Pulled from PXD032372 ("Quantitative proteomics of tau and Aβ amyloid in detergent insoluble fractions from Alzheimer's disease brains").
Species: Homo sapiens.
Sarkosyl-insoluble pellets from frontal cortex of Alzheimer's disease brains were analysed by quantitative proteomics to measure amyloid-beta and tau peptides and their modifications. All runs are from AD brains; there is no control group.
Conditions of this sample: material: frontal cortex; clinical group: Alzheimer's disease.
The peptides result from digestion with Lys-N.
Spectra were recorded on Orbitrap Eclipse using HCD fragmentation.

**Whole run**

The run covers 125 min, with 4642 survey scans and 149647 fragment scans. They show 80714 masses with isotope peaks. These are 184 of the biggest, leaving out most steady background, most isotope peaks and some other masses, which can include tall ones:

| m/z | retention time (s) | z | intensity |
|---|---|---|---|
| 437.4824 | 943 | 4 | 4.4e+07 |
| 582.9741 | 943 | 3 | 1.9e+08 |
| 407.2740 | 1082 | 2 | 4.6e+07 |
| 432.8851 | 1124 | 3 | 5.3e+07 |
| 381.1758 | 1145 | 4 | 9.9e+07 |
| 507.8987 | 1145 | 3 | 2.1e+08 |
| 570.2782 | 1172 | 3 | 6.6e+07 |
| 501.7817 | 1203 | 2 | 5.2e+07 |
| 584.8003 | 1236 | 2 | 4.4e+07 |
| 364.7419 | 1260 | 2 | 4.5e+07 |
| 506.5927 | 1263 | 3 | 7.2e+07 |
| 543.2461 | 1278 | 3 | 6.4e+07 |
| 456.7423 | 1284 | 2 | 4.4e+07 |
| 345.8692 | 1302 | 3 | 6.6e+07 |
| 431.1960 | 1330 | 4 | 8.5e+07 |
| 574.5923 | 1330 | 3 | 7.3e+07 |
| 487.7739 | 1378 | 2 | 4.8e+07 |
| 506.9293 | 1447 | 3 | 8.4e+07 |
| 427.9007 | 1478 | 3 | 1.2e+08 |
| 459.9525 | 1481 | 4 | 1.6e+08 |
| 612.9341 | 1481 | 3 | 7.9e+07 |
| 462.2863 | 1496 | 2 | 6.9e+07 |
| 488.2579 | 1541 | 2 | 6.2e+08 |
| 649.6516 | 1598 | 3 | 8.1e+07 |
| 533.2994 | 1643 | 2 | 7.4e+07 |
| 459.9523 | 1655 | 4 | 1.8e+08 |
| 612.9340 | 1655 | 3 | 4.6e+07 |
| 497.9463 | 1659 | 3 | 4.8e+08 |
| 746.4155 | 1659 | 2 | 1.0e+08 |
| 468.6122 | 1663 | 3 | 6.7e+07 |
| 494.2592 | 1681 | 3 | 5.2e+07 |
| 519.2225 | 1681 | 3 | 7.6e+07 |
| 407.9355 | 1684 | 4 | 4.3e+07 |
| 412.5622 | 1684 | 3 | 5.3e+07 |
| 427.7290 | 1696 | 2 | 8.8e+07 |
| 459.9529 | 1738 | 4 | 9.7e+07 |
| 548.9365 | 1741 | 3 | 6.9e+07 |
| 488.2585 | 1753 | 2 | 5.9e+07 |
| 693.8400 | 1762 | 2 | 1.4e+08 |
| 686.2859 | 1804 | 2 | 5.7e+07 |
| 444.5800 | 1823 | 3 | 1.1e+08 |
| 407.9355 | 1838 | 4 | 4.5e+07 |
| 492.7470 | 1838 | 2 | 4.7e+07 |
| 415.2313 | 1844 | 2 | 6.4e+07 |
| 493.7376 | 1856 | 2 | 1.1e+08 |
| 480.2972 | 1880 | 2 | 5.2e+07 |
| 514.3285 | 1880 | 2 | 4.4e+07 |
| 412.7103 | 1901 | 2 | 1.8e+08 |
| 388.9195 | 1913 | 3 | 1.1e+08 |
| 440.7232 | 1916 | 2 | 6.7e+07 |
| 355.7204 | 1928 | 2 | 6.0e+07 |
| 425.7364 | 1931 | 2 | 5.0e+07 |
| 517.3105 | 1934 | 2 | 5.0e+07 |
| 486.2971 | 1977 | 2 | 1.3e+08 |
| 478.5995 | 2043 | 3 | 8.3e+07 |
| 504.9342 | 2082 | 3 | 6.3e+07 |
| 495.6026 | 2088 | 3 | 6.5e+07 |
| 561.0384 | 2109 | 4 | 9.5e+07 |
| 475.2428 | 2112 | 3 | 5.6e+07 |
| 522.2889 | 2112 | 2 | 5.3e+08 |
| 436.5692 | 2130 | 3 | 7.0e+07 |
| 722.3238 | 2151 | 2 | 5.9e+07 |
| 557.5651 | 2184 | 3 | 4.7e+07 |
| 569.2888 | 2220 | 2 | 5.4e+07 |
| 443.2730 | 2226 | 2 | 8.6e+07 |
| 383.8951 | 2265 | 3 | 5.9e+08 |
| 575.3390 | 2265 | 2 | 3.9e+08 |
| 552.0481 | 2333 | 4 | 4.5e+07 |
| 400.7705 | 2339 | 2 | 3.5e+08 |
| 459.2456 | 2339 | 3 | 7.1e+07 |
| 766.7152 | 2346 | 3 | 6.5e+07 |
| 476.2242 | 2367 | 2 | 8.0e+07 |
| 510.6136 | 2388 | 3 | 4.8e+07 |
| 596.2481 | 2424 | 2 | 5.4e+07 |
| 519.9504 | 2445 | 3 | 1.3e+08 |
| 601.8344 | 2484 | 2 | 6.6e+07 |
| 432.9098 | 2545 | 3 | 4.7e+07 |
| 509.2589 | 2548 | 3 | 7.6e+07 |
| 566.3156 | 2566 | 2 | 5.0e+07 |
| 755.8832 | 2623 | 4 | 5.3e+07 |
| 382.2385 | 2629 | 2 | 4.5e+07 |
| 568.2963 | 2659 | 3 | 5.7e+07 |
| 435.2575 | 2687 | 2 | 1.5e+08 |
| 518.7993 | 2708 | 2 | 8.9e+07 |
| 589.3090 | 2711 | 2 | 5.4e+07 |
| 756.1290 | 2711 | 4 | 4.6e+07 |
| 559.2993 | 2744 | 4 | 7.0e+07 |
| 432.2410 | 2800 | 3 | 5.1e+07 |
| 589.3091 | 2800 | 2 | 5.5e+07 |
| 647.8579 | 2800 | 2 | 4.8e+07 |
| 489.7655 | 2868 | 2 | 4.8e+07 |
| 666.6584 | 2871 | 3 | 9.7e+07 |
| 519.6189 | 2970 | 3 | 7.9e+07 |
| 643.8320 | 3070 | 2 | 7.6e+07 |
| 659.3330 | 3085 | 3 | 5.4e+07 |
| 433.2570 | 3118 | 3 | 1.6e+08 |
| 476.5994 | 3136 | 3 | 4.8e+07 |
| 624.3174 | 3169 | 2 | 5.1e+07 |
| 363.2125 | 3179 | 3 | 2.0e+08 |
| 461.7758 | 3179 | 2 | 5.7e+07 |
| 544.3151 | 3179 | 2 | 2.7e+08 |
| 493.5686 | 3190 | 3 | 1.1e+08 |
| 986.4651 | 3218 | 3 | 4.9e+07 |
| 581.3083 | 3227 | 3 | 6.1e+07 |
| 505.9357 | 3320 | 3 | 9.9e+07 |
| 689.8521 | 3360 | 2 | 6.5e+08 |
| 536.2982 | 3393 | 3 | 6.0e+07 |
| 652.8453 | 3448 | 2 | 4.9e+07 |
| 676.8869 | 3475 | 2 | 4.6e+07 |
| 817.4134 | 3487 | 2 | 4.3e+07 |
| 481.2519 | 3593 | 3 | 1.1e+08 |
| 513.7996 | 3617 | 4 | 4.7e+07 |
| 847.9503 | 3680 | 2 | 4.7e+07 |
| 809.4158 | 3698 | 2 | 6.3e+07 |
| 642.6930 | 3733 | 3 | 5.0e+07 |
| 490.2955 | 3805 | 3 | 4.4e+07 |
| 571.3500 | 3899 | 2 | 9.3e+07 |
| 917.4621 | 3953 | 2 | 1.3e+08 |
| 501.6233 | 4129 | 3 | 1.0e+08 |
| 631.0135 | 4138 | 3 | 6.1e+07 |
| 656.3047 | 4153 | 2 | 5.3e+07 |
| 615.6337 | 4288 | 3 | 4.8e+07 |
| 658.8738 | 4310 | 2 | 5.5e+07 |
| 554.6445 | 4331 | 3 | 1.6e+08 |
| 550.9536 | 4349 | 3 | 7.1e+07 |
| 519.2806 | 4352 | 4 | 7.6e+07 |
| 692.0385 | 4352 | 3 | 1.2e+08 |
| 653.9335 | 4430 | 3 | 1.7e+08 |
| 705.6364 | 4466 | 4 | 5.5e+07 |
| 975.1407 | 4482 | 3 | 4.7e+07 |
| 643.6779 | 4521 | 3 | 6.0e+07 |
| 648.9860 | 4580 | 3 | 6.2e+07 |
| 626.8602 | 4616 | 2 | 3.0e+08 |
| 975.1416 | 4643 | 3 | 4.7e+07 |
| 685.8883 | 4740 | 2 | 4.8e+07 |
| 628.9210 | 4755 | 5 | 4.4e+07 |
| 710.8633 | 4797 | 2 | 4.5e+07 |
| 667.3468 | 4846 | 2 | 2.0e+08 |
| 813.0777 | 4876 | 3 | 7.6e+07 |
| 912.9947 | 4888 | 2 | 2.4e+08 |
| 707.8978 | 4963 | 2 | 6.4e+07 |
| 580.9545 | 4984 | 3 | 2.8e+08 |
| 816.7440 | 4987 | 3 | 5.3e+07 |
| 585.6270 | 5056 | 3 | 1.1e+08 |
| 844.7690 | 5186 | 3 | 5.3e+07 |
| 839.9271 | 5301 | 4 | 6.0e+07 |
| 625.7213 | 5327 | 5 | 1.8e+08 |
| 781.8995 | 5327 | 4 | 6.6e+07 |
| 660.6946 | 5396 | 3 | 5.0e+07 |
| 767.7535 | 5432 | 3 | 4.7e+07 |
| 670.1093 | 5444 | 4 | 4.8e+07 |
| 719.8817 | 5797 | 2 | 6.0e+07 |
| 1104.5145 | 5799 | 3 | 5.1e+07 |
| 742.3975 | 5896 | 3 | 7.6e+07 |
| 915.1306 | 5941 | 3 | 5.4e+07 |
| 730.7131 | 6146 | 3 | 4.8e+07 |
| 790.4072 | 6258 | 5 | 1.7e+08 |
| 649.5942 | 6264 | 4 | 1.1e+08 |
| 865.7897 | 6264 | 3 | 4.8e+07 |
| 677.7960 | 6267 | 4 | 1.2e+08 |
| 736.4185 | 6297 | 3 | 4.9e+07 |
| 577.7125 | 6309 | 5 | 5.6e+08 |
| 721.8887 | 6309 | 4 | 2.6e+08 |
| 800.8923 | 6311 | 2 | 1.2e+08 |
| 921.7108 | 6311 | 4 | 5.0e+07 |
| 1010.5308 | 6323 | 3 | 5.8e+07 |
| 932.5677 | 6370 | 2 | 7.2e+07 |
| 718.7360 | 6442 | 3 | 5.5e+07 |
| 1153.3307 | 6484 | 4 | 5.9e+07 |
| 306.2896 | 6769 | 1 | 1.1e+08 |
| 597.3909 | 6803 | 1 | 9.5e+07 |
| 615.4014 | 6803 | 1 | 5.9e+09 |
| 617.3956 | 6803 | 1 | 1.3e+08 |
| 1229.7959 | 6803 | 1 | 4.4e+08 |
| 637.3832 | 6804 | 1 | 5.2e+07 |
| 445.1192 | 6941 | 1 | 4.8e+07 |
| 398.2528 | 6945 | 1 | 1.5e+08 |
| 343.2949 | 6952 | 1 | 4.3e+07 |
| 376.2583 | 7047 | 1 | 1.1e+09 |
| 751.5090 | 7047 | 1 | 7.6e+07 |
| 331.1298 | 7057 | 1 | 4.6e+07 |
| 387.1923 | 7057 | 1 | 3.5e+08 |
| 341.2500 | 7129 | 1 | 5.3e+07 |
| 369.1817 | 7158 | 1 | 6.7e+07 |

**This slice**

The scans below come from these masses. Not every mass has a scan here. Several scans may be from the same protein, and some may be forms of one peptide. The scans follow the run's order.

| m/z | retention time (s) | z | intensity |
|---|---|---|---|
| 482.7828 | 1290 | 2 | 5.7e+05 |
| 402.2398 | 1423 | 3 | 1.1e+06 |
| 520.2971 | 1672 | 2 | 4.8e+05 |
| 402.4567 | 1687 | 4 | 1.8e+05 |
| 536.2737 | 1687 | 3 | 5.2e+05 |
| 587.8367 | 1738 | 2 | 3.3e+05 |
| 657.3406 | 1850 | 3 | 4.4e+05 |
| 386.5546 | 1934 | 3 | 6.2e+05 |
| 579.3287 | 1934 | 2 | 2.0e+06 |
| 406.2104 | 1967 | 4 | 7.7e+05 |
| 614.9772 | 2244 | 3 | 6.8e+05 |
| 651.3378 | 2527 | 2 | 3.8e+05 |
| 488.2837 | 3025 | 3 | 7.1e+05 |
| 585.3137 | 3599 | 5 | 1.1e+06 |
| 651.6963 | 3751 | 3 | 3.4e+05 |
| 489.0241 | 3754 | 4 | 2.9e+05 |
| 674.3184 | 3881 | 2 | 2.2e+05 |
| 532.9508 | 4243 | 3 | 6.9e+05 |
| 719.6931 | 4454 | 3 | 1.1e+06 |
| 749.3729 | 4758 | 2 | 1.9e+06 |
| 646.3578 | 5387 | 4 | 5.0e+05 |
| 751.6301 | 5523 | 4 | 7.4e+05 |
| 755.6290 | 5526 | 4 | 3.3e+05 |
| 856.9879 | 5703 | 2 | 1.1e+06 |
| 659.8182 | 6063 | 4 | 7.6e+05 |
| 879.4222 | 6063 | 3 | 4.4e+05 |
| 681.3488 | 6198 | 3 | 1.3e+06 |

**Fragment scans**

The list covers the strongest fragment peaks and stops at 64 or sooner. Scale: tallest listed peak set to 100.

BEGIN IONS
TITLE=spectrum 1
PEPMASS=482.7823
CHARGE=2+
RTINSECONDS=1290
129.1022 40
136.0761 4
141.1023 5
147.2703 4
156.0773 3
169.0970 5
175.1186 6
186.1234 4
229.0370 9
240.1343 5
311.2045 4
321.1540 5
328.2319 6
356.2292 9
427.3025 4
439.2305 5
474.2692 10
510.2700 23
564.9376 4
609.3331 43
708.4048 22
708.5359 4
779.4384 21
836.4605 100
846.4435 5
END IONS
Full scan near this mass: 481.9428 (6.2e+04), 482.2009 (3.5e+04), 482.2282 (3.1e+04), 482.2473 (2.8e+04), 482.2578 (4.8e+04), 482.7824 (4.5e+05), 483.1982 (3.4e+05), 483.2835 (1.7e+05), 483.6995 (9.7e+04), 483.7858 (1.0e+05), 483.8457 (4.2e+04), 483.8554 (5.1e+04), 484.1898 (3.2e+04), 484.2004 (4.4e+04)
Top hit: KGAVVATYR [99%]
Protein: Deaminated glutathione amidase (NIT1, Q86X76)
Fragment assignments: 836.4605 -> y8 | 609.3331 -> y5 | 510.2700 -> y4 | 708.4048 -> y6 | 779.4384 -> y7 | 474.2692 -> precursor-NH3²⁺ | 356.2292 -> b4 | 328.2319 -> a4 | 175.1186 -> y1 | 321.1540 -> y2-NH3 | 439.2305 -> y3 | 169.0970 -> b2-NH3 | 240.1343 -> b3-NH3 | 186.1234 -> b2 | 136.0761 -> Y immonium

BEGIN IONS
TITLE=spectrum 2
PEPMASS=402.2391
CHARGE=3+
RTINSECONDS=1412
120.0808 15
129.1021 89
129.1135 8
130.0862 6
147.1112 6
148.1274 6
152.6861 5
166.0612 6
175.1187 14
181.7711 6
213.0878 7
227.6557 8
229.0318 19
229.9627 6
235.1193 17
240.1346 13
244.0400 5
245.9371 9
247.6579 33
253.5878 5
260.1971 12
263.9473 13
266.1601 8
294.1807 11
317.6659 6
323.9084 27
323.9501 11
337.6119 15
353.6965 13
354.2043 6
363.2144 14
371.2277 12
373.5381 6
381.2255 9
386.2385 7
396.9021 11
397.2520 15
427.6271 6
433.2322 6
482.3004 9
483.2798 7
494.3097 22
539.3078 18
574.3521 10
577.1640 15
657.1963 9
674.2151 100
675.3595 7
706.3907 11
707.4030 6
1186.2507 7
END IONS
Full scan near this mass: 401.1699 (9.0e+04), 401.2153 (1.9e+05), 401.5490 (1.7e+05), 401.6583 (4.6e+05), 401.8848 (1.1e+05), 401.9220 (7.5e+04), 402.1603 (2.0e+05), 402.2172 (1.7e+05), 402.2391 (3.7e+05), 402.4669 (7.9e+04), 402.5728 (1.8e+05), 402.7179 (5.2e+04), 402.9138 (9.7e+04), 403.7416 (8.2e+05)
Top hit: KEKIPDPHKL [99%]
Protein: Oxaloacetate tautomerase FAHD1, mitochondrial (FAHD1, Q6P587)
Fragment assignments: 247.6579 -> y4²⁺ | 494.3097 -> y4 | 397.2520 -> y3 | 353.6965 -> y6²⁺ | 240.1346 -> b2-H2O | 260.1971 -> y2 | 706.3907 -> y6 | 482.3004 -> b4-NH3 | 386.2385 -> b3

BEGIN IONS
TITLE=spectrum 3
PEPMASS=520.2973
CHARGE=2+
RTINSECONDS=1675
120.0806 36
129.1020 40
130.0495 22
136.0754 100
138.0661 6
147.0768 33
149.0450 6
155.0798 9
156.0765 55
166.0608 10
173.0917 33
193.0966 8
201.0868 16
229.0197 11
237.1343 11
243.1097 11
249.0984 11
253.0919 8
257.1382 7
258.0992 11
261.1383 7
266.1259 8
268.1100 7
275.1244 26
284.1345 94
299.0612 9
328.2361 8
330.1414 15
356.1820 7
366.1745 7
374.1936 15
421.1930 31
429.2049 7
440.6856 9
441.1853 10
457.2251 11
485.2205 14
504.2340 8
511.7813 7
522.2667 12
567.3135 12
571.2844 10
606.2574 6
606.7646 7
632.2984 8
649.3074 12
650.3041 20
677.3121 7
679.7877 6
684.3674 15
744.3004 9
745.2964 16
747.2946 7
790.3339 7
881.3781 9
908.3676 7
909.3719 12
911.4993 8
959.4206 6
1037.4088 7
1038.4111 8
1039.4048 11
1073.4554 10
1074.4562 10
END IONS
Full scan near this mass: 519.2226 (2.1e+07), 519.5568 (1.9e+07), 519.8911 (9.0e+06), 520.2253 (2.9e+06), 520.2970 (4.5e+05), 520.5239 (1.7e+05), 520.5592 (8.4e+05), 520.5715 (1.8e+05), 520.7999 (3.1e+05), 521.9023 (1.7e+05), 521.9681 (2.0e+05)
Top hit: KGAVLAAVSSH [90%]
Protein: Peripheral plasma membrane protein CASK (CASK, O14936)
Fragment assignments: 156.0765 -> y1 | 330.1414 -> y3 | 684.3674 -> y7 | 243.1097 -> y2 | 571.2844 -> y6 | 911.4993 -> y10 | 429.2049 -> y4 | 511.7813 -> precursor-NH3²⁺ | 138.0661 -> y1-H2O

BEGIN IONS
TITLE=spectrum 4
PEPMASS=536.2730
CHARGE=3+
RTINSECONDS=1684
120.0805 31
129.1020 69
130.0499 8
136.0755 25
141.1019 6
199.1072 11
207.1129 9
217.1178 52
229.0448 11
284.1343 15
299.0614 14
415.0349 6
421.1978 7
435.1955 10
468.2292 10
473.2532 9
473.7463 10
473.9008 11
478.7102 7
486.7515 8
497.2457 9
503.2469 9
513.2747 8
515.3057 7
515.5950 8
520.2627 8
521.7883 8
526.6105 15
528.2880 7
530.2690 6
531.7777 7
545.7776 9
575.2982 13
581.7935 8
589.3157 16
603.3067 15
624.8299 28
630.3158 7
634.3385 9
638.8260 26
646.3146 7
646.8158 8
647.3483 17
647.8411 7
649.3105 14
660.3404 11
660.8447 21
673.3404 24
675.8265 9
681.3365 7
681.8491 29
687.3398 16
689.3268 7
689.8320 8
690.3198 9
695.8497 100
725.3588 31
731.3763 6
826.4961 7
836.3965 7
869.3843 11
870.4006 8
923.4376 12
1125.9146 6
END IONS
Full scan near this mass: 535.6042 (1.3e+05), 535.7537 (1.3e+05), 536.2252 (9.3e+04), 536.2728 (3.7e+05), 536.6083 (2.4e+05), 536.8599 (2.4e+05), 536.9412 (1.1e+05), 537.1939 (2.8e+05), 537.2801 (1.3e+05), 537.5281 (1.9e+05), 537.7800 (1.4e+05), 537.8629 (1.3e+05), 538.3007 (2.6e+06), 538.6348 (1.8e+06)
Top hit: KRGGNRFEPYANPT [90%]
Protein: Heterogeneous nuclear ribonucleoprotein M (HNRNPM, P52272)
Fragment assignments: 695.8497 -> b12²⁺ | 217.1178 -> y2 | 120.0805 -> F immonium | 638.8260 -> b11²⁺ | 136.0755 -> Y immonium | 687.3398 -> b12-NH3²⁺ | 603.3067 -> b10²⁺ | 199.1072 -> y2-H2O | 473.2532 -> b8²⁺ | 521.7883 -> b9²⁺ | 513.2747 -> b9-NH3²⁺ | 630.3158 -> b11-NH3²⁺ | 530.2690 -> precursor-H2O³⁺

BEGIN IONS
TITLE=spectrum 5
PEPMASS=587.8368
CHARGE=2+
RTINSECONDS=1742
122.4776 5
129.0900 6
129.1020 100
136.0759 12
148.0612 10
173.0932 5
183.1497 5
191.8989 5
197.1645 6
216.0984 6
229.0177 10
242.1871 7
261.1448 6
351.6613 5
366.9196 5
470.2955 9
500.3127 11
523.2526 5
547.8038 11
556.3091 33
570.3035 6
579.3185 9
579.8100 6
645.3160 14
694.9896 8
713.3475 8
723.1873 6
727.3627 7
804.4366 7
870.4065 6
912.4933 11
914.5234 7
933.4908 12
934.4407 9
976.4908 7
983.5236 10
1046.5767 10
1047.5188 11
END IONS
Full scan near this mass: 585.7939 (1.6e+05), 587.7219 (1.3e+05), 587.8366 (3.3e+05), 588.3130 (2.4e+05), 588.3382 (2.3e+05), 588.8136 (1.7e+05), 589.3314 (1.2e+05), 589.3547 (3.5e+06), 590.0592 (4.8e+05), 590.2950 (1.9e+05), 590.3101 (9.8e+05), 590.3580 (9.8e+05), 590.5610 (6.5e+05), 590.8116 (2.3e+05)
Top hit: KLEVKSQTLE [99%]
Protein: Protein phosphatase 1 regulatory subunit 21 (PPP1R21, Q6ZMI0)
Fragment assignments: 933.4908 -> y8 | 148.0612 -> y1 | 1046.5767 -> y9 | 470.2955 -> b4 | 579.3185 -> precursor-NH3²⁺ | 804.4366 -> y7 | 914.5234 -> b8 | 242.1871 -> b2 | 261.1448 -> y2

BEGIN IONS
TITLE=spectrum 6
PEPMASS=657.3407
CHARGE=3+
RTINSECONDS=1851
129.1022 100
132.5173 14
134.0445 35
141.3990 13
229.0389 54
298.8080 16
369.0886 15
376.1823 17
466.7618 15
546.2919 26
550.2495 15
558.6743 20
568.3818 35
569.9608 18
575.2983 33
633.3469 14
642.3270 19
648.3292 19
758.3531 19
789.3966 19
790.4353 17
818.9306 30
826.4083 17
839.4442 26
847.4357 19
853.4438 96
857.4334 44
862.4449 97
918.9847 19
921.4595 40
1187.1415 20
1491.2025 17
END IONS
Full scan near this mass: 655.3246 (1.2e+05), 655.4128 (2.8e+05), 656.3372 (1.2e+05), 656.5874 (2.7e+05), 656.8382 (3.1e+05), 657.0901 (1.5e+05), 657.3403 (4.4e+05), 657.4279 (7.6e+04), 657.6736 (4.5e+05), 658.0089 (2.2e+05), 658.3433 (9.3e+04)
Top hit: KKVVDHYENPRNVGSLD [99%]
Protein: Iron-sulfur cluster assembly enzyme ISCU (ISCU, Q9H1K1)
Fragment assignments: 129.1022 -> b2²⁺ | 862.4449 -> b15²⁺ | 921.4595 -> y16²⁺ | 134.0445 -> y1 | 818.9306 -> b14²⁺ | 839.4442 -> y8-H2O | 918.9847 -> b16²⁺

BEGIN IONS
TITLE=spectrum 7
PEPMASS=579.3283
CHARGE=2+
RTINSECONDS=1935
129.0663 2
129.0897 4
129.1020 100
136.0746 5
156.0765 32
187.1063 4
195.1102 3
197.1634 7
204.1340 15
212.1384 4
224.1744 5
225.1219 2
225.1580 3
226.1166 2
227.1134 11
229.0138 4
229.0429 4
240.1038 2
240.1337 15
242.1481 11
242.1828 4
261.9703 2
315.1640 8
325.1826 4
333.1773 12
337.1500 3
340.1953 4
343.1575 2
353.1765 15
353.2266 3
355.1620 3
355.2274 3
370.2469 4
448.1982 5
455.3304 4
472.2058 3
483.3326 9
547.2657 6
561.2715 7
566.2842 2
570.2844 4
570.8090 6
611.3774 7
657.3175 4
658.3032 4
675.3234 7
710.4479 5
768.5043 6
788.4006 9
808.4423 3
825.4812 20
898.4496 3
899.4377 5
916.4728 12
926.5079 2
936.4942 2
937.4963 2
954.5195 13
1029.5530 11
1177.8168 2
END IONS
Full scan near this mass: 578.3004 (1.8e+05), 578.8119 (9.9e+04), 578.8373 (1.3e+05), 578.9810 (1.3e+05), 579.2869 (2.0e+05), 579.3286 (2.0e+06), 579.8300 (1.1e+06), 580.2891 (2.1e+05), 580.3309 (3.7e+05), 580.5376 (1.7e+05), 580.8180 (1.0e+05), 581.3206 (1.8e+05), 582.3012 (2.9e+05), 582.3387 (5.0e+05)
Top hit: KLQIQVDEKG [99%]
Protein: Iron-sulfur cluster assembly enzyme ISCU (ISCU, Q9H1K1)
Fragment assignments: 825.4812 -> b7 | 204.1340 -> y2 | 954.5195 -> b8 | 916.4728 -> y8 | 333.1773 -> y3 | 1029.5530 -> y9 | 788.4006 -> y7 | 483.3326 -> b4 | 315.1640 -> y3-H2O | 611.3774 -> b5 | 675.3234 -> y6 | 547.2657 -> y5 | 570.8090 -> precursor-NH3²⁺ | 899.4377 -> y8-NH3 | 448.1982 -> y4 | 710.4479 -> b6 | 224.1744 -> b2-H2O | 455.3304 -> a4 | 242.1828 -> b2 | 657.3175 -> y6-H2O | 370.2469 -> b3 | 658.3032 -> y6-NH3 | 187.1063 -> y2-NH3 | 808.4423 -> b7-NH3 | 225.1580 -> b2-NH3 | 898.4496 -> y8-H2O | 937.4963 -> b8-NH3 | 343.1575 -> int QVD | 936.4942 -> b8-H2O

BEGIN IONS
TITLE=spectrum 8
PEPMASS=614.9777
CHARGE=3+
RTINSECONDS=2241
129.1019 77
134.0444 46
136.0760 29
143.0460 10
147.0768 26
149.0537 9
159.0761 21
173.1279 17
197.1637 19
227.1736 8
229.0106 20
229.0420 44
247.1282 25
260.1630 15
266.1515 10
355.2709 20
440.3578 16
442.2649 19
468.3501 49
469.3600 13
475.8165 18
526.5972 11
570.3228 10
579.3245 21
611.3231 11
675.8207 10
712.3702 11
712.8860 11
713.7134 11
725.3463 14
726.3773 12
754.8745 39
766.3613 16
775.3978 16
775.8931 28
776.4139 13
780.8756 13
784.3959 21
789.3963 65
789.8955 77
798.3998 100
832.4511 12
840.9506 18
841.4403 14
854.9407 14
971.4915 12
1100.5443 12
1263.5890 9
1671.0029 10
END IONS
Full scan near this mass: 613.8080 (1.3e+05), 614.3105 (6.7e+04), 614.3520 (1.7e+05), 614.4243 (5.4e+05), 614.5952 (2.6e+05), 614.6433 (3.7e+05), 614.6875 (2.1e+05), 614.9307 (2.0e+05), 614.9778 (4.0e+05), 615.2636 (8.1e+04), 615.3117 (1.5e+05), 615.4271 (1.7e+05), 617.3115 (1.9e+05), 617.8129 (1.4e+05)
Top hit: KVVDHYENPRNVGSLD via the M+1 peak [99%]
Protein: Iron-sulfur cluster assembly enzyme ISCU (ISCU, Q9H1K1)
Fragment assignments: 798.3998 -> b14²⁺ | 789.8955 -> b14-H2O²⁺ iso1 | 789.3963 -> b14-H2O²⁺ | 134.0444 -> y1 | 136.0760 -> Y immonium | 247.1282 -> y2 | 579.3245 -> b5 | 442.2649 -> b4 | 854.9407 -> b15²⁺ | 971.4915 -> y9 | 726.3773 -> b12²⁺ | 611.3231 -> int PRNVGS | 1263.5890 -> y11

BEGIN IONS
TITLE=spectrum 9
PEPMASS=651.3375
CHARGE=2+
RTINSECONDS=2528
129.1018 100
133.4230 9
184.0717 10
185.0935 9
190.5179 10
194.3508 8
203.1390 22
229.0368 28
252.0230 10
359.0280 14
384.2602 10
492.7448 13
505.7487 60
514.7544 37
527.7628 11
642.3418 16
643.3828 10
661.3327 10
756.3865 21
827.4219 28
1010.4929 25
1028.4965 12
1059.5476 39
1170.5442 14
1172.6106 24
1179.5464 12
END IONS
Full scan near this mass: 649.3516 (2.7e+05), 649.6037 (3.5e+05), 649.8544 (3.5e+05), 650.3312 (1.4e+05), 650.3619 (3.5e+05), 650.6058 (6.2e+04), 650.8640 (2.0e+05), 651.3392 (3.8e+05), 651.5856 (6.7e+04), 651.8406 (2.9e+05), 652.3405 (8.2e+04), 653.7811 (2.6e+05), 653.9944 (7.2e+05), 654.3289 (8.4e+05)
Top hit: KGVVDEQANSAAL [90%]
Protein: Protein phosphatase 1 regulatory subunit 21 (PPP1R21, Q6ZMI0)
Fragment assignments: 505.7487 -> b10-H2O²⁺ | 514.7544 -> b10²⁺ | 827.4219 -> b8 | 1010.4929 -> b10-H2O | 203.1390 -> y2 | 756.3865 -> b7 | 1028.4965 -> b10 | 384.2602 -> b4

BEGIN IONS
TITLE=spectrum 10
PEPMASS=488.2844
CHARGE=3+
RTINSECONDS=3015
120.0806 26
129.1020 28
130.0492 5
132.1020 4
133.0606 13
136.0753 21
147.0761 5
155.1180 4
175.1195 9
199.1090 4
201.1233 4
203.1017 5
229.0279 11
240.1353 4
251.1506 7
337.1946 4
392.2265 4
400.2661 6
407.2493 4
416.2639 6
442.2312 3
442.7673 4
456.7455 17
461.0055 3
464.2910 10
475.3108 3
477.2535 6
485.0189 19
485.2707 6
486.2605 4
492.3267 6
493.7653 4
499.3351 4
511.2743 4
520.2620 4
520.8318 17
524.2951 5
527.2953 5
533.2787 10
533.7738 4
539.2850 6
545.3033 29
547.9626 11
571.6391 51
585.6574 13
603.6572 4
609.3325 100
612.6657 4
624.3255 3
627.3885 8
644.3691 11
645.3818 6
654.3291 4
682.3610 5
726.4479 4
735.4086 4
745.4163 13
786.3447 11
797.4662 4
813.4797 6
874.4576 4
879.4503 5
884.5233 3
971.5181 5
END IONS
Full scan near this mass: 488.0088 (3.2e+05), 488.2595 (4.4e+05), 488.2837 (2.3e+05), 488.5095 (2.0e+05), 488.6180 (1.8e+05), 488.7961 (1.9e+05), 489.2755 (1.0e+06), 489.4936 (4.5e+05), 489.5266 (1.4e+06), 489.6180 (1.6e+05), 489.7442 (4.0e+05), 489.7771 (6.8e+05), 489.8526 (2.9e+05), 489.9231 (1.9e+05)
Top hit: KIHLPETVEQLR [99%]
Protein: Peripheral plasma membrane protein CASK (CASK, O14936)
Fragment assignments: 545.3033 -> y4 | 745.4163 -> y6 | 644.3691 -> y5 | 175.1195 -> y1 | 492.3267 -> b4 | 416.2639 -> y3 | 477.2535 -> y8-H2O²⁺ | 527.2953 -> y4-H2O | 524.2951 -> b9²⁺ | 971.5181 -> y8 | 486.2605 -> y8²⁺ | 874.4576 -> y7 | 475.3108 -> b4-NH3
Probable second peptide in the scan: KPEPSFSEYASVQVPRK (4+, m/z 488.01): 400.2661 -> y3 | 499.3351 -> y4 | 539.2850 -> b5 | 627.3885 -> y5

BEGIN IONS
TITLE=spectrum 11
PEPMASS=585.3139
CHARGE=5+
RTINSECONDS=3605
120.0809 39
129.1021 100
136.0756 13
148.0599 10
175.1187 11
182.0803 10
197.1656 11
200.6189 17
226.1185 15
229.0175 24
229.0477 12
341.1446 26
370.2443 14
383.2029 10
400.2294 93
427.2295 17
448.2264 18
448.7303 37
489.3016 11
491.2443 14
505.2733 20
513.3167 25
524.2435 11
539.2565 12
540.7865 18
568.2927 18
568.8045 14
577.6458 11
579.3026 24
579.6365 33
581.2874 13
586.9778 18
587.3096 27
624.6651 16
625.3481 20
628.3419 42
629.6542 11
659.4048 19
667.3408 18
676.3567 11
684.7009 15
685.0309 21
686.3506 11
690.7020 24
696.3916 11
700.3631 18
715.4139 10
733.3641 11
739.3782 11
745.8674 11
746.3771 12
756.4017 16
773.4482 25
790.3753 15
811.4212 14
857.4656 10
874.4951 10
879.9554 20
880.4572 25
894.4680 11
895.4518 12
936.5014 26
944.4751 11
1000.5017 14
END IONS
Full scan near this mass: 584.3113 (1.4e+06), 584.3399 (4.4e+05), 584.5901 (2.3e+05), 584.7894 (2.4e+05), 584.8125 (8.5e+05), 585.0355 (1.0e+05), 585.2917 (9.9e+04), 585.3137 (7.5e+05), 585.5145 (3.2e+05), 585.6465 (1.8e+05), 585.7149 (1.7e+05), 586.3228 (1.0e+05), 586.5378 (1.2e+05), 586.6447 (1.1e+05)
Top hit: KQLPSAGPDKNLVTGDHIPTPQDLPQR [99%]
Protein: Alpha-endosulfine (ENSA, O43768)
Fragment assignments: 400.2294 -> y3 | 628.3419 -> y5 | 120.0809 -> b2-H2O²⁺ | 587.3096 -> b17³⁺ iso1 | 936.5014 -> b18²⁺ | 341.1446 -> int PQD | 513.3167 -> y4 | 880.4572 -> b17²⁺ iso1 | 690.7020 -> b20³⁺ | 625.3481 -> b12²⁺ | 879.9554 -> b17²⁺ | 586.9778 -> b17³⁺ | 427.2295 -> y7²⁺ | 200.6189 -> y3²⁺ | 756.4017 -> y6 | 624.6651 -> b18³⁺ | 226.1185 -> int AGP | 568.8045 -> b11²⁺ | 370.2443 -> b3 | 811.4212 -> b16²⁺ | 739.3782 -> y6-NH3 | 175.1187 -> y1 | 894.4680 -> b9 | 383.2029 -> y3-NH3
Probable second peptide in the scan: KDREGFFTNGLTLGAK (3+, m/z 585.31): 489.3016 -> y5 | 659.4048 -> y7 | 733.3641 -> b6 | 773.4482 -> y8 | 874.4951 -> y9

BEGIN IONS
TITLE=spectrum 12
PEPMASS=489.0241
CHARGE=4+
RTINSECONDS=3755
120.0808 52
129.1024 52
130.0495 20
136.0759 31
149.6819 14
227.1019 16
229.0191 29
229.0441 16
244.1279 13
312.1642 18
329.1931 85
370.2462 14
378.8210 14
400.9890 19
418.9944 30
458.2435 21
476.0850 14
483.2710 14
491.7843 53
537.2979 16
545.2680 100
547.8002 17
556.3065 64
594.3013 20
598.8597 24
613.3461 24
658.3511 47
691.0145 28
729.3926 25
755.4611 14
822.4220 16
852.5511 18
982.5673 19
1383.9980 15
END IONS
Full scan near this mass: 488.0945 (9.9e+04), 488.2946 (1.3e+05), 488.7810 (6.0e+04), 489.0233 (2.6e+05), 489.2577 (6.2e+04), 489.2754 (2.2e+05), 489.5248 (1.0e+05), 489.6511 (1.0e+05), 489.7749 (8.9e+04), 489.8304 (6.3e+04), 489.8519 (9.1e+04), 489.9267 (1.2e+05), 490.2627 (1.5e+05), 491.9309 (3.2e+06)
Top hit: KRVELLQDELALSEPRG [99%]
Protein: Protein phosphatase 1 regulatory subunit 21 (PPP1R21, Q6ZMI0)
Fragment assignments: 545.2680 -> y5 | 329.1931 -> y3 | 556.3065 -> b9²⁺ | 491.7843 -> b8²⁺ | 658.3511 -> y6 | 729.3926 -> y7 | 458.2435 -> y4 | 982.5673 -> b8 | 312.1642 -> y3-NH3 | 547.8002 -> b9-NH3²⁺ | 227.1019 -> int EP | 370.2462 -> b6²⁺ | 483.2710 -> b8-NH3²⁺

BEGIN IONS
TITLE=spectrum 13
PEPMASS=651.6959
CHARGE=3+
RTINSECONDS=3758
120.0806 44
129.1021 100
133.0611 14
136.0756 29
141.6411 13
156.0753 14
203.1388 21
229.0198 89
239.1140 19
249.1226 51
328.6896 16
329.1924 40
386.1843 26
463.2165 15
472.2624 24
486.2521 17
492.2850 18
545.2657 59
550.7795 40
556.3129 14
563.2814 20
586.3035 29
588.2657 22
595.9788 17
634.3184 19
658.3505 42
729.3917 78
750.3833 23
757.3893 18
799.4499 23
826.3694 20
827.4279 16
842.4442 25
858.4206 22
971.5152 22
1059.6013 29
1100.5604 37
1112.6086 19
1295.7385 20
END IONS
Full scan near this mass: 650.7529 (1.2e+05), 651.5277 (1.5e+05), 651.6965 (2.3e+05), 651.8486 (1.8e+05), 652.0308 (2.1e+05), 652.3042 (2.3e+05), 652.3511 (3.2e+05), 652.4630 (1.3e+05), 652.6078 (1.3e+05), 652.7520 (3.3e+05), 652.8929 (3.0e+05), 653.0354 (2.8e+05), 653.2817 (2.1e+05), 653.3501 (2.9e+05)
Same neutral mass as scan 12, in a different charge state and at about the same time. The peaks in common include that scan's b9²⁺, y3, y5, y6 and y7.
Top hit: KRVELLQDELALSEPRG [90%]
Protein: Protein phosphatase 1 regulatory subunit 21 (PPP1R21, Q6ZMI0)
Fragment assignments: 729.3917 -> y7 | 545.2657 -> y5 | 658.3505 -> y6 | 329.1924 -> y3 | 971.5152 -> y9 | 1295.7385 -> b11 | 486.2521 -> y9²⁺ | 556.3129 -> b9²⁺

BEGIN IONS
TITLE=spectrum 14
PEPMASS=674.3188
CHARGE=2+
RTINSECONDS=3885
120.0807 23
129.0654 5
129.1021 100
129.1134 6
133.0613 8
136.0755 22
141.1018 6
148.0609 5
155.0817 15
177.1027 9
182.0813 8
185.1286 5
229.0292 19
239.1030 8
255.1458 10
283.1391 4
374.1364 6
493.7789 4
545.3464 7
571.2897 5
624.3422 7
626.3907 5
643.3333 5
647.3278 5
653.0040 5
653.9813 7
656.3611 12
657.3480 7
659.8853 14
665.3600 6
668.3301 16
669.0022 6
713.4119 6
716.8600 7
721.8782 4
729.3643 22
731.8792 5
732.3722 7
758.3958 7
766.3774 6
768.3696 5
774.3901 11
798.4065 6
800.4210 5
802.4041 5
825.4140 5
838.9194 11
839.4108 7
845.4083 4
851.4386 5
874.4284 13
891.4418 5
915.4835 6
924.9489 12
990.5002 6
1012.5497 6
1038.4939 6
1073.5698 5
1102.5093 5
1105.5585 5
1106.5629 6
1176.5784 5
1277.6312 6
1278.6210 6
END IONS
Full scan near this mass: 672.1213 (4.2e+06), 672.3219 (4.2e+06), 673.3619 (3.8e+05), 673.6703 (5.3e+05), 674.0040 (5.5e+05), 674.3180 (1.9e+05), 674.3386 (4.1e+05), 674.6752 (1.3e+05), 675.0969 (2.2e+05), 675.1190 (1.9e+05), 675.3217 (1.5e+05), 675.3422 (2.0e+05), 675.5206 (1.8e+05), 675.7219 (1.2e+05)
Top hit: no peptide assigned

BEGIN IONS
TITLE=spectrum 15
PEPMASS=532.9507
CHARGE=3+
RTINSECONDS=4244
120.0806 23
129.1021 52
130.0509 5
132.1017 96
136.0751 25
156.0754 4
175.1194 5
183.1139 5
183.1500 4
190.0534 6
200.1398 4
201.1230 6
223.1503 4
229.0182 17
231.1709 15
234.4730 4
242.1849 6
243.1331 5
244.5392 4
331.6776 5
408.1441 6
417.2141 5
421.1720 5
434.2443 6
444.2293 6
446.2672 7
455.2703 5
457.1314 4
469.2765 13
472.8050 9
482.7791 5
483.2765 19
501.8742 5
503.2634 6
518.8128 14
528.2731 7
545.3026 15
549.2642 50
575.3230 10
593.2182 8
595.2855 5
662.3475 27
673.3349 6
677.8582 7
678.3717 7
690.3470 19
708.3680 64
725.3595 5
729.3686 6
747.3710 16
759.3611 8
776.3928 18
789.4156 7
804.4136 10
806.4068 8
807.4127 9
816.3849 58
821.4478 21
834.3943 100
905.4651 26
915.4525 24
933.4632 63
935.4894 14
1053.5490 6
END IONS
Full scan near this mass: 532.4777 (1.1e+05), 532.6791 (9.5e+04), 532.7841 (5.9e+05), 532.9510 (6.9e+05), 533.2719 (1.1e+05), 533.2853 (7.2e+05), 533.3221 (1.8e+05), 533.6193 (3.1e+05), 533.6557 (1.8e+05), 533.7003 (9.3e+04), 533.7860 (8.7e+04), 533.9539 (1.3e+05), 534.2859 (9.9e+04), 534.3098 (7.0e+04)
Top hit: KSFADINLYREQI [99%]
Protein: GTPase NRas (NRAS, P01111)
Fragment assignments: 132.1017 -> y1 | 708.3680 -> y5 | 549.2642 -> b5 | 662.3475 -> b6 | 136.0751 -> Y immonium | 120.0806 -> F immonium | 821.4478 -> y6 | 690.3470 -> y5-H2O | 776.3928 -> b7 | 545.3026 -> y4 | 935.4894 -> y7 | 804.4136 -> y6-NH3 | 759.3611 -> b7-NH3 | 528.2731 -> y4-NH3 | 243.1331 -> y2-NH3 | 421.1720 -> int SFAD | 417.2141 -> b4-NH3 | 331.6776 -> b6²⁺

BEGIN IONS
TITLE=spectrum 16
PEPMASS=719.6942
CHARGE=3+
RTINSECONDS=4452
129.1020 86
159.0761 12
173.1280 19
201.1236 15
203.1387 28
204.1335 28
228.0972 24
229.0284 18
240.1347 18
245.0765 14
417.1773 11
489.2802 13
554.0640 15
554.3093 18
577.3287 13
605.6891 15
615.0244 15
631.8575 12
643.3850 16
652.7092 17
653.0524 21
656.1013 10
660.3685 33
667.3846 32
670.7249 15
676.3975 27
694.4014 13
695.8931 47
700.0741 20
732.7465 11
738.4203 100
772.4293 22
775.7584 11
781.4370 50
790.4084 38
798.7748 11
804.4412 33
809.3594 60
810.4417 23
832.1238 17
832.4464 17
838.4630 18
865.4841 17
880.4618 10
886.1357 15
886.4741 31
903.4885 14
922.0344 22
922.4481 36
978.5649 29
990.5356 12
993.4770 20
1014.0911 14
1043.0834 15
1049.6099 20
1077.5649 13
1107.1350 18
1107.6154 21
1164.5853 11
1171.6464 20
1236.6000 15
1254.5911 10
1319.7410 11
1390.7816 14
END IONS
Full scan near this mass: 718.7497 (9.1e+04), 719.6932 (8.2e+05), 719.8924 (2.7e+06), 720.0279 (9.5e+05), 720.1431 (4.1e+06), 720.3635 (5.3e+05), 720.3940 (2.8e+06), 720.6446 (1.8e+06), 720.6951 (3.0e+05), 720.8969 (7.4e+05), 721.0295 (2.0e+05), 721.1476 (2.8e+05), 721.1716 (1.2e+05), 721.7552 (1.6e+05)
Top hit: KTFGC(+57.02)GSAIASSSLATEWVKG [90%]
Protein: Iron-sulfur cluster assembly enzyme ISCU (ISCU, Q9H1K1)
Fragment assignments: 809.3594 -> b8 | 790.4084 -> y7 | 922.4481 -> b9 | 886.4741 -> y8-NH3 | 204.1335 -> y2 | 993.4770 -> b10 | 903.4885 -> y8 | 489.2802 -> y4 | 1077.5649 -> y10 | 990.5356 -> y9 | 1164.5853 -> y11 | 417.1773 -> int TEW | 1254.5911 -> b13

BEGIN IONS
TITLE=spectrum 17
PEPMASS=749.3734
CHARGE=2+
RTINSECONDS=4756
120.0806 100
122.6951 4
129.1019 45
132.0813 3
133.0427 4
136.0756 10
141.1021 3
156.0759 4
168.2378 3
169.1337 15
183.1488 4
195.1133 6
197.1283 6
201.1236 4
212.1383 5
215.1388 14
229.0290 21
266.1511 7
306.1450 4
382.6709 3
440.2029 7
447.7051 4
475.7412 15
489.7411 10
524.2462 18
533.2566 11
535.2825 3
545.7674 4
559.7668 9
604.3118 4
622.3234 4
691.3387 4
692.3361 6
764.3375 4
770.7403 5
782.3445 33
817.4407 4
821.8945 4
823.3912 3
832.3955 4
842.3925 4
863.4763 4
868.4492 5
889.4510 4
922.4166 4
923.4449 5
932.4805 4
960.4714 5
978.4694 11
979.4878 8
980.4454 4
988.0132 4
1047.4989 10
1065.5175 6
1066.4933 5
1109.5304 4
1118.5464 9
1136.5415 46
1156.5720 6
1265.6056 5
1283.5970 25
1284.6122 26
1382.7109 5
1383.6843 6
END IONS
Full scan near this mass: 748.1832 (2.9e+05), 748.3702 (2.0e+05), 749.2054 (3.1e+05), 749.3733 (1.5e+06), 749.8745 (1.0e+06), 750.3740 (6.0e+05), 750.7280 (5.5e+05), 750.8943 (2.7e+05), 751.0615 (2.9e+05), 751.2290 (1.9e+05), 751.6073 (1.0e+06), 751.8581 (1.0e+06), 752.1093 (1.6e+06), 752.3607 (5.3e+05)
Top hit: KSFTASC(+57.02)PVSAFVP [99%]
Protein: Oxaloacetate tautomerase FAHD1, mitochondrial (FAHD1, Q6P587)
Fragment assignments: 120.0806 -> F immonium | 1136.5415 -> b11 | 782.3445 -> b7 | 1283.5970 -> b12 | 524.2462 -> b10-H2O²⁺ | 215.1388 -> y2 | 978.4694 -> b9 | 533.2566 -> b10²⁺ | 489.7411 -> b9²⁺ | 1047.4989 -> b10-H2O | 1118.5464 -> b11-H2O | 559.7668 -> b11-H2O²⁺ | 440.2029 -> b8²⁺ | 1065.5175 -> b10 | 197.1283 -> y2-H2O | 960.4714 -> b9-H2O | 1265.6056 -> b12-H2O | 133.0427 -> C(cam) immonium | 306.1450 -> int SAF | 764.3375 -> b7-H2O | 604.3118 -> b6-H2O | 622.3234 -> b6 | 382.6709 -> b7-H2O²⁺ | 535.2825 -> b5

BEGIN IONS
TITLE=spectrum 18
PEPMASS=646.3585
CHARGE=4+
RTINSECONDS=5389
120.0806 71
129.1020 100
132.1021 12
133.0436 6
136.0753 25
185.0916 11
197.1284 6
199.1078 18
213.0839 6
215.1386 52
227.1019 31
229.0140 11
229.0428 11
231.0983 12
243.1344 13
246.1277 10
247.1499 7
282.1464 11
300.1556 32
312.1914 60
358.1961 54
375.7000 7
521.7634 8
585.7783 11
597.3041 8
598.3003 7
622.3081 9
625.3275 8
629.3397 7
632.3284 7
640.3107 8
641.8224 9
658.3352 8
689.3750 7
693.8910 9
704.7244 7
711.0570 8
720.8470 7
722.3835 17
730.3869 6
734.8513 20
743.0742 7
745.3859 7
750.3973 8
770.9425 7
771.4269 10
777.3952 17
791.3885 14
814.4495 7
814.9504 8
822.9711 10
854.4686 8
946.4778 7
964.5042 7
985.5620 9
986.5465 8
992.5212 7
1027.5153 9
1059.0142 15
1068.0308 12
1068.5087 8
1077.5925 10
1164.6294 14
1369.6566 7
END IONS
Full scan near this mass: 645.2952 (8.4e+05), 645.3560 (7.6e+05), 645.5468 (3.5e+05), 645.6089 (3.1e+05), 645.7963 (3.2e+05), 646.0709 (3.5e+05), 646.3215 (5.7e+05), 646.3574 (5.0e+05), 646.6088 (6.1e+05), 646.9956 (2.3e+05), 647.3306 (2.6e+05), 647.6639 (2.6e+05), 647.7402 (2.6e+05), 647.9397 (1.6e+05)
Top hit: KTVEEALTIKNTDIAKELC(+57.02)LPPV [90%]
Protein: Iron-sulfur cluster assembly enzyme ISCU (ISCU, Q9H1K1)
Fragment assignments: 312.1914 -> y3 | 215.1386 -> y2 | 722.3835 -> b13²⁺ | 771.4269 -> b7 | 985.5620 -> b9 | 814.9504 -> b15²⁺ iso1 | 854.4686 -> b8-H2O | 658.3352 -> b6 | 814.4495 -> b15²⁺ | 197.1284 -> y2-H2O | 133.0436 -> C(cam) immonium

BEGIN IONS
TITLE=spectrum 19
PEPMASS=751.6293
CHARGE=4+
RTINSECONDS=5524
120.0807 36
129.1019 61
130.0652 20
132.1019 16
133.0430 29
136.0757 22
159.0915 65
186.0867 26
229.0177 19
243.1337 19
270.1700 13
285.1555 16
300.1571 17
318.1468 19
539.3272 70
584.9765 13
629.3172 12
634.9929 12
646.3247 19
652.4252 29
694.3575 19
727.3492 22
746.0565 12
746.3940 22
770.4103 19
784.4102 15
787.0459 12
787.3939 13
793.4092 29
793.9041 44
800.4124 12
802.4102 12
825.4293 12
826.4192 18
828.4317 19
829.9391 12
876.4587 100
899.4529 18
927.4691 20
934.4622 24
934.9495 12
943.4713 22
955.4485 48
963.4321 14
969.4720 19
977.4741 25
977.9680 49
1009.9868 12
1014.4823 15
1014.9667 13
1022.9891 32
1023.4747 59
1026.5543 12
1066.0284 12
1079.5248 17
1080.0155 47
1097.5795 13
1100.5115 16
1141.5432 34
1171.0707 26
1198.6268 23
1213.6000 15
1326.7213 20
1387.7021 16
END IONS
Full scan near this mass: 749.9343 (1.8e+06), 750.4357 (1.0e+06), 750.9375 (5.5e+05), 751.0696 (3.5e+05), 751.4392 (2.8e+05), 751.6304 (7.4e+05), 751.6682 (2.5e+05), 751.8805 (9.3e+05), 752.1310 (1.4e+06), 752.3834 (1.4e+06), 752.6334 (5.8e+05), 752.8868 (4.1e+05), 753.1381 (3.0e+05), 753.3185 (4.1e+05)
Top hit: KIQHSITAQDHQPTPDSC(+57.02)IISMVVGQL [60%]
Protein: Nuclear transport factor 2 (NUTF2, P61970), if the peptide is right
Fragment assignments: 793.9041 -> b14²⁺ iso1 | 1022.9891 -> b18²⁺ | 133.0430 -> C(cam) immonium | 793.4092 -> b14²⁺ | 1171.0707 -> b21-NH3²⁺ | 934.4622 -> b17-NH3²⁺ | 694.3575 -> b12²⁺ | 243.1337 -> y2-NH3 | 899.4529 -> b16²⁺ | 300.1571 -> y3-NH3 | 1079.5248 -> b19²⁺ | 132.1019 -> y1 | 1387.7021 -> b12 | 784.4102 -> b14-H2O²⁺

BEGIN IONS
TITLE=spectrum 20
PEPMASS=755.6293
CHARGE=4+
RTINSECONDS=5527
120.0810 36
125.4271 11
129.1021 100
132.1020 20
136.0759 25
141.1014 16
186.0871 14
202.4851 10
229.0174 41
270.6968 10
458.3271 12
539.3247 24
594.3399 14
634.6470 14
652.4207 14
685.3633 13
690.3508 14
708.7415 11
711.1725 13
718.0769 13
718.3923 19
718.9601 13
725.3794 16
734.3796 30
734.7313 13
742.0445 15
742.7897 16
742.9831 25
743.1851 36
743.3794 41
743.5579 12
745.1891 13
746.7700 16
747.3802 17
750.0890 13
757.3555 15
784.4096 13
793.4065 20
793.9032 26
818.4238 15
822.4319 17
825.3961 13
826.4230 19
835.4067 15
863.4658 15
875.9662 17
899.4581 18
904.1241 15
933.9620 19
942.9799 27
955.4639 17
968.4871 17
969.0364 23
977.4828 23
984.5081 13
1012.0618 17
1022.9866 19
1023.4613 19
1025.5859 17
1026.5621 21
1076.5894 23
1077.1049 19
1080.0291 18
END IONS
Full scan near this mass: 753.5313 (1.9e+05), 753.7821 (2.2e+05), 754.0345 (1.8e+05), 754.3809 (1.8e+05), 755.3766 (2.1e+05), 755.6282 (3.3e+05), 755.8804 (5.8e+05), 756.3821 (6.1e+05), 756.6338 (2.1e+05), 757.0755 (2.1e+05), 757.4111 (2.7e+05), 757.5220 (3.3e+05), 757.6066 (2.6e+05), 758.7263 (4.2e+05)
Top hit: KIQHSITAQDHQPTPDSC(+57.02)IISM(+15.99)VVGQL [60%]
Protein: Nuclear transport factor 2 (NUTF2, P61970), if the peptide is right
Fragment assignments: 734.3796 -> b13-NH3²⁺ | 942.9799 -> b17²⁺ | 793.9032 -> b14²⁺ iso1 | 132.1020 -> y1 | 793.4065 -> b14²⁺ | 933.9620 -> b17-H2O²⁺ | 1022.9866 -> b18²⁺ | 899.4581 -> b16²⁺ | 594.3399 -> b5 | 685.3633 -> b12-H2O²⁺ | 784.4096 -> b14-H2O²⁺

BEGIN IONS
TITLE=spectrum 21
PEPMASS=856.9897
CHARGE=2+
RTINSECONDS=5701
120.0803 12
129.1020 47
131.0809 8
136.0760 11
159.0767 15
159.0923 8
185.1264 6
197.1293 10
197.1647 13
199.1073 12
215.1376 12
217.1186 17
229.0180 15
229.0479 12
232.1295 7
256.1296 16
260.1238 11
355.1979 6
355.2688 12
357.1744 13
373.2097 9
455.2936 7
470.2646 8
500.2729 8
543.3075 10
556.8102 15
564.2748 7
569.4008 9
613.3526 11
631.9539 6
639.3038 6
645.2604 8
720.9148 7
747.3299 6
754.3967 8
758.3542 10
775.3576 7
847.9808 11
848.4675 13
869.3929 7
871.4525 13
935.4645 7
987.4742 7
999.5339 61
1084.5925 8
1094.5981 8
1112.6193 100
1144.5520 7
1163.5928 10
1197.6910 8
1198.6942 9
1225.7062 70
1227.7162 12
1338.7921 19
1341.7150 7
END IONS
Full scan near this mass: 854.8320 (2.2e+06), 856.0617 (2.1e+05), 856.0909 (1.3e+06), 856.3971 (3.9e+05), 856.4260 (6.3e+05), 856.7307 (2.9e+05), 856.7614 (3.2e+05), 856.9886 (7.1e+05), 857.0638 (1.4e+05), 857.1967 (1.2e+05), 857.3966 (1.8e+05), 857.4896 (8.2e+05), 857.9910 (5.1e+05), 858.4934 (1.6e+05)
Top hit: KIITLEEGDIILTGTP [90%]
Protein: Oxaloacetate tautomerase FAHD1, mitochondrial (FAHD1, Q6P587)
Fragment assignments: 1112.6193 -> b10 | 1225.7062 -> b11 | 999.5339 -> b9 | 1338.7921 -> b12 | 217.1186 -> y2 | 256.1296 -> y3-H2O | 159.0767 -> int TG | 556.8102 -> b10²⁺ | 357.1744 -> y4-H2O | 848.4675 -> precursor-NH3²⁺ | 199.1073 -> y2-H2O | 215.1376 -> int IT | 355.2688 -> b3 | 613.3526 -> b11²⁺ | 847.9808 -> precursor-H2O²⁺ | 260.1238 -> int TGT | 197.1293 -> int IT-H2O | 373.2097 -> int LTGT | 569.4008 -> b5 | 1094.5981 -> b10-H2O | 500.2729 -> b9²⁺ | 131.0809 -> int TG-CO | 470.2646 -> y5-H2O | 1144.5520 -> y11

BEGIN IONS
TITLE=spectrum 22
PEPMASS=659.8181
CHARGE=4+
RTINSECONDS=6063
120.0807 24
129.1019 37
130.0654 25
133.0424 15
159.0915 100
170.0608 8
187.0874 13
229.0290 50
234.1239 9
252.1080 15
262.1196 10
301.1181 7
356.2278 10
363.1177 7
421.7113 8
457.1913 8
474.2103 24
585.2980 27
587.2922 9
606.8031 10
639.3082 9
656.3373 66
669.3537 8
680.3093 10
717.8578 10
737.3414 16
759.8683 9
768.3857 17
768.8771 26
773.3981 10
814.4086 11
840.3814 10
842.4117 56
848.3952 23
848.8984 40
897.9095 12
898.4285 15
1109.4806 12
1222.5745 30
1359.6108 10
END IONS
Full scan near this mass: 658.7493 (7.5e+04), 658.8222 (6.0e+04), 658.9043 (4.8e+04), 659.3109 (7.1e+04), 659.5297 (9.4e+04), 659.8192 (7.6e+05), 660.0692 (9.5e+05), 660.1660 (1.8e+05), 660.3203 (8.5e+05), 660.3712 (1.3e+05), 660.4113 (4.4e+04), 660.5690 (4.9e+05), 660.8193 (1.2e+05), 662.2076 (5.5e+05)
Top hit: KNINDAWVC(+57.02)TNDMFRLALHNFG [90%]
Protein: Nuclear transport factor 2 (NUTF2, P61970)
Fragment assignments: 159.0915 -> W immonium | 656.3373 -> b6 | 842.4117 -> b7 | 848.8984 -> y14²⁺ iso1 | 585.2980 -> b5 | 474.2103 -> y4 | 120.0807 -> F immonium | 848.3952 -> y14²⁺ | 768.3857 -> y13²⁺ | 133.0424 -> C(cam) immonium | 252.1080 -> int HN | 897.9095 -> y15²⁺ | 356.2278 -> b3 | 717.8578 -> y12²⁺ | 262.1196 -> int NF | 234.1239 -> int NF-CO | 639.3082 -> b6-NH3 | 587.2922 -> y5 | 759.8683 -> y13-NH3²⁺ | 421.7113 -> b7²⁺ | 457.1913 -> y4-NH3

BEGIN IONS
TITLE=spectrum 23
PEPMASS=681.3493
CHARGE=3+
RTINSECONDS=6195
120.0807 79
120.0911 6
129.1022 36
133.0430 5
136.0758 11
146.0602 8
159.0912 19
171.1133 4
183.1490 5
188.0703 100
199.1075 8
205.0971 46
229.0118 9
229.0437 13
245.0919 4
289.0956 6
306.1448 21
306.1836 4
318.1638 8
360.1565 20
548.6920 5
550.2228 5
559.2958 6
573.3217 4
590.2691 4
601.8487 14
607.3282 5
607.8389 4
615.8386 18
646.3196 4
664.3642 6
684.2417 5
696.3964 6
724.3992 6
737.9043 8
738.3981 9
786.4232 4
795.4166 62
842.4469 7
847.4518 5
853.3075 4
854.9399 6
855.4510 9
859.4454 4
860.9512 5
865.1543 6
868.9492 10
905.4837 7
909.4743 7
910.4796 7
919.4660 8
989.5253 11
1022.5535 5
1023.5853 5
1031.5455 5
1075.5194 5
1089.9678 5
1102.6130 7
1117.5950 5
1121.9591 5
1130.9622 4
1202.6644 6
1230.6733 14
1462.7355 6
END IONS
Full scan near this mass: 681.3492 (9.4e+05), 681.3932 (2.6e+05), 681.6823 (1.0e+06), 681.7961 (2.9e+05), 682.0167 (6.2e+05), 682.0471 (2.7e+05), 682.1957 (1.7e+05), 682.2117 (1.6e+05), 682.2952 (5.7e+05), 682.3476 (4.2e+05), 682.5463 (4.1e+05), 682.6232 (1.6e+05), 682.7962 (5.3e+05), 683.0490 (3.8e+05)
Top hit: KAC(+57.02)QIFVRNLPFDFTW [99%]
Protein: Heterogeneous nuclear ribonucleoprotein M (HNRNPM, P52272)
Fragment assignments: 120.0807 -> F immonium | 795.4166 -> b13²⁺ | 205.0971 -> y1 | 306.1448 -> y2 | 360.1565 -> int PFD | 159.0912 -> W immonium | 615.8386 -> b10²⁺ | 1230.6733 -> b10 | 868.9492 -> b14²⁺ | 919.4660 -> b15²⁺ | 737.9043 -> b12²⁺ | 910.4796 -> b15-H2O²⁺ | 664.3642 -> b11²⁺ | 289.0956 -> int C(+57.02)Q | 559.2958 -> b9²⁺ | 607.3282 -> b10-NH3²⁺ | 550.2228 -> y4-H2O | 133.0430 -> C(cam) immonium | 1117.5950 -> b9 | 847.4518 -> b7 | 786.4232 -> b13-H2O²⁺

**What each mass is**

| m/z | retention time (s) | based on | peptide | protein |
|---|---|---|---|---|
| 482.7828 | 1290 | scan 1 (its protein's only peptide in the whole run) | KGAVVATYR | NIT1 (rests on one peptide) |
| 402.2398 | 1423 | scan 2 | KEKIPDPHKL | FAHD1 |
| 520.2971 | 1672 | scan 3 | KGAVLAAVSSH | CASK |
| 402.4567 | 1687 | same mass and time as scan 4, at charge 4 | KRGGNRFEPYANPT | HNRNPM |
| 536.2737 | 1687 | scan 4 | KRGGNRFEPYANPT | HNRNPM |
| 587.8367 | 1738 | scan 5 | KLEVKSQTLE | PPP1R21 |
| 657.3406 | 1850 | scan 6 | KKVVDHYENPRNVGSLD | ISCU |
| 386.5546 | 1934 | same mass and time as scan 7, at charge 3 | KLQIQVDEKG | ISCU |
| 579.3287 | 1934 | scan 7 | KLQIQVDEKG | ISCU |
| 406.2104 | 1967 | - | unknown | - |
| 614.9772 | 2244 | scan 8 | KVVDHYENPRNVGSLD via the M+1 peak | ISCU |
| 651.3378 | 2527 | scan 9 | KGVVDEQANSAAL | PPP1R21 |
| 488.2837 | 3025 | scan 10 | KIHLPETVEQLR | CASK |
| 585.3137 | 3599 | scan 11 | KQLPSAGPDKNLVTGDHIPTPQDLPQR | ENSA |
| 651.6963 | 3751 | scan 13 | KRVELLQDELALSEPRG | PPP1R21 |
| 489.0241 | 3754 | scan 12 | KRVELLQDELALSEPRG | PPP1R21 |
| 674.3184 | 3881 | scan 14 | unknown | - |
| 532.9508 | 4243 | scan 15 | KSFADINLYREQI | NRAS |
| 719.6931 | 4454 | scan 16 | KTFGC(+57.02)GSAIASSSLATEWVKG | ISCU |
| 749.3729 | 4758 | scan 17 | KSFTASC(+57.02)PVSAFVP | FAHD1 |
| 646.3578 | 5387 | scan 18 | KTVEEALTIKNTDIAKELC(+57.02)LPPV | ISCU |
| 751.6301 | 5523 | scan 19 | KIQHSITAQDHQPTPDSC(+57.02)IISMVVGQL (uncertain) | NUTF2, if the peptide is right |
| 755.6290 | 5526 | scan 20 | KIQHSITAQDHQPTPDSC(+57.02)IISM(+15.99)VVGQL (uncertain) | NUTF2, if the peptide is right |
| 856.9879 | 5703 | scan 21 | KIITLEEGDIILTGTP | FAHD1 |
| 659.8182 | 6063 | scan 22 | KNINDAWVC(+57.02)TNDMFRLALHNFG | NUTF2 |
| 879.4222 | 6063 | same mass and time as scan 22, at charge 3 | KNINDAWVC(+57.02)TNDMFRLALHNFG | NUTF2 |
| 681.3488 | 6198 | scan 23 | KAC(+57.02)QIFVRNLPFDFTW | HNRNPM |

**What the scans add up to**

- Scans 2, 17 and 21: 3 peptides of Oxaloacetate tautomerase FAHD1, mitochondrial (FAHD1, Q6P587). These scans cover residues 120-143 and 175-190 of its 221 residues.
- Scans 3 and 10: 2 peptides of Peripheral plasma membrane protein CASK (CASK, O14936). These scans cover residues 285-296 and 305-315 of its 926 residues.
- Scans 4 and 23: 2 peptides of Heterogeneous nuclear ribonucleoprotein M (HNRNPM, P52272). These scans cover residues 55-68 and 651-666 of its 730 residues.
- Scans 5, 9, 12 and 13: 3 peptides of Protein phosphatase 1 regulatory subunit 21 (PPP1R21, Q6ZMI0). These scans cover residues 29-41, 71-87 and 178-187 of its 780 residues.
- Scans 6, 7, 8, 16 and 18: 5 peptides of Iron-sulfur cluster assembly enzyme ISCU (ISCU, Q9H1K1). These scans cover residues 37-53, 74-83 and 91-134 of its 167 residues.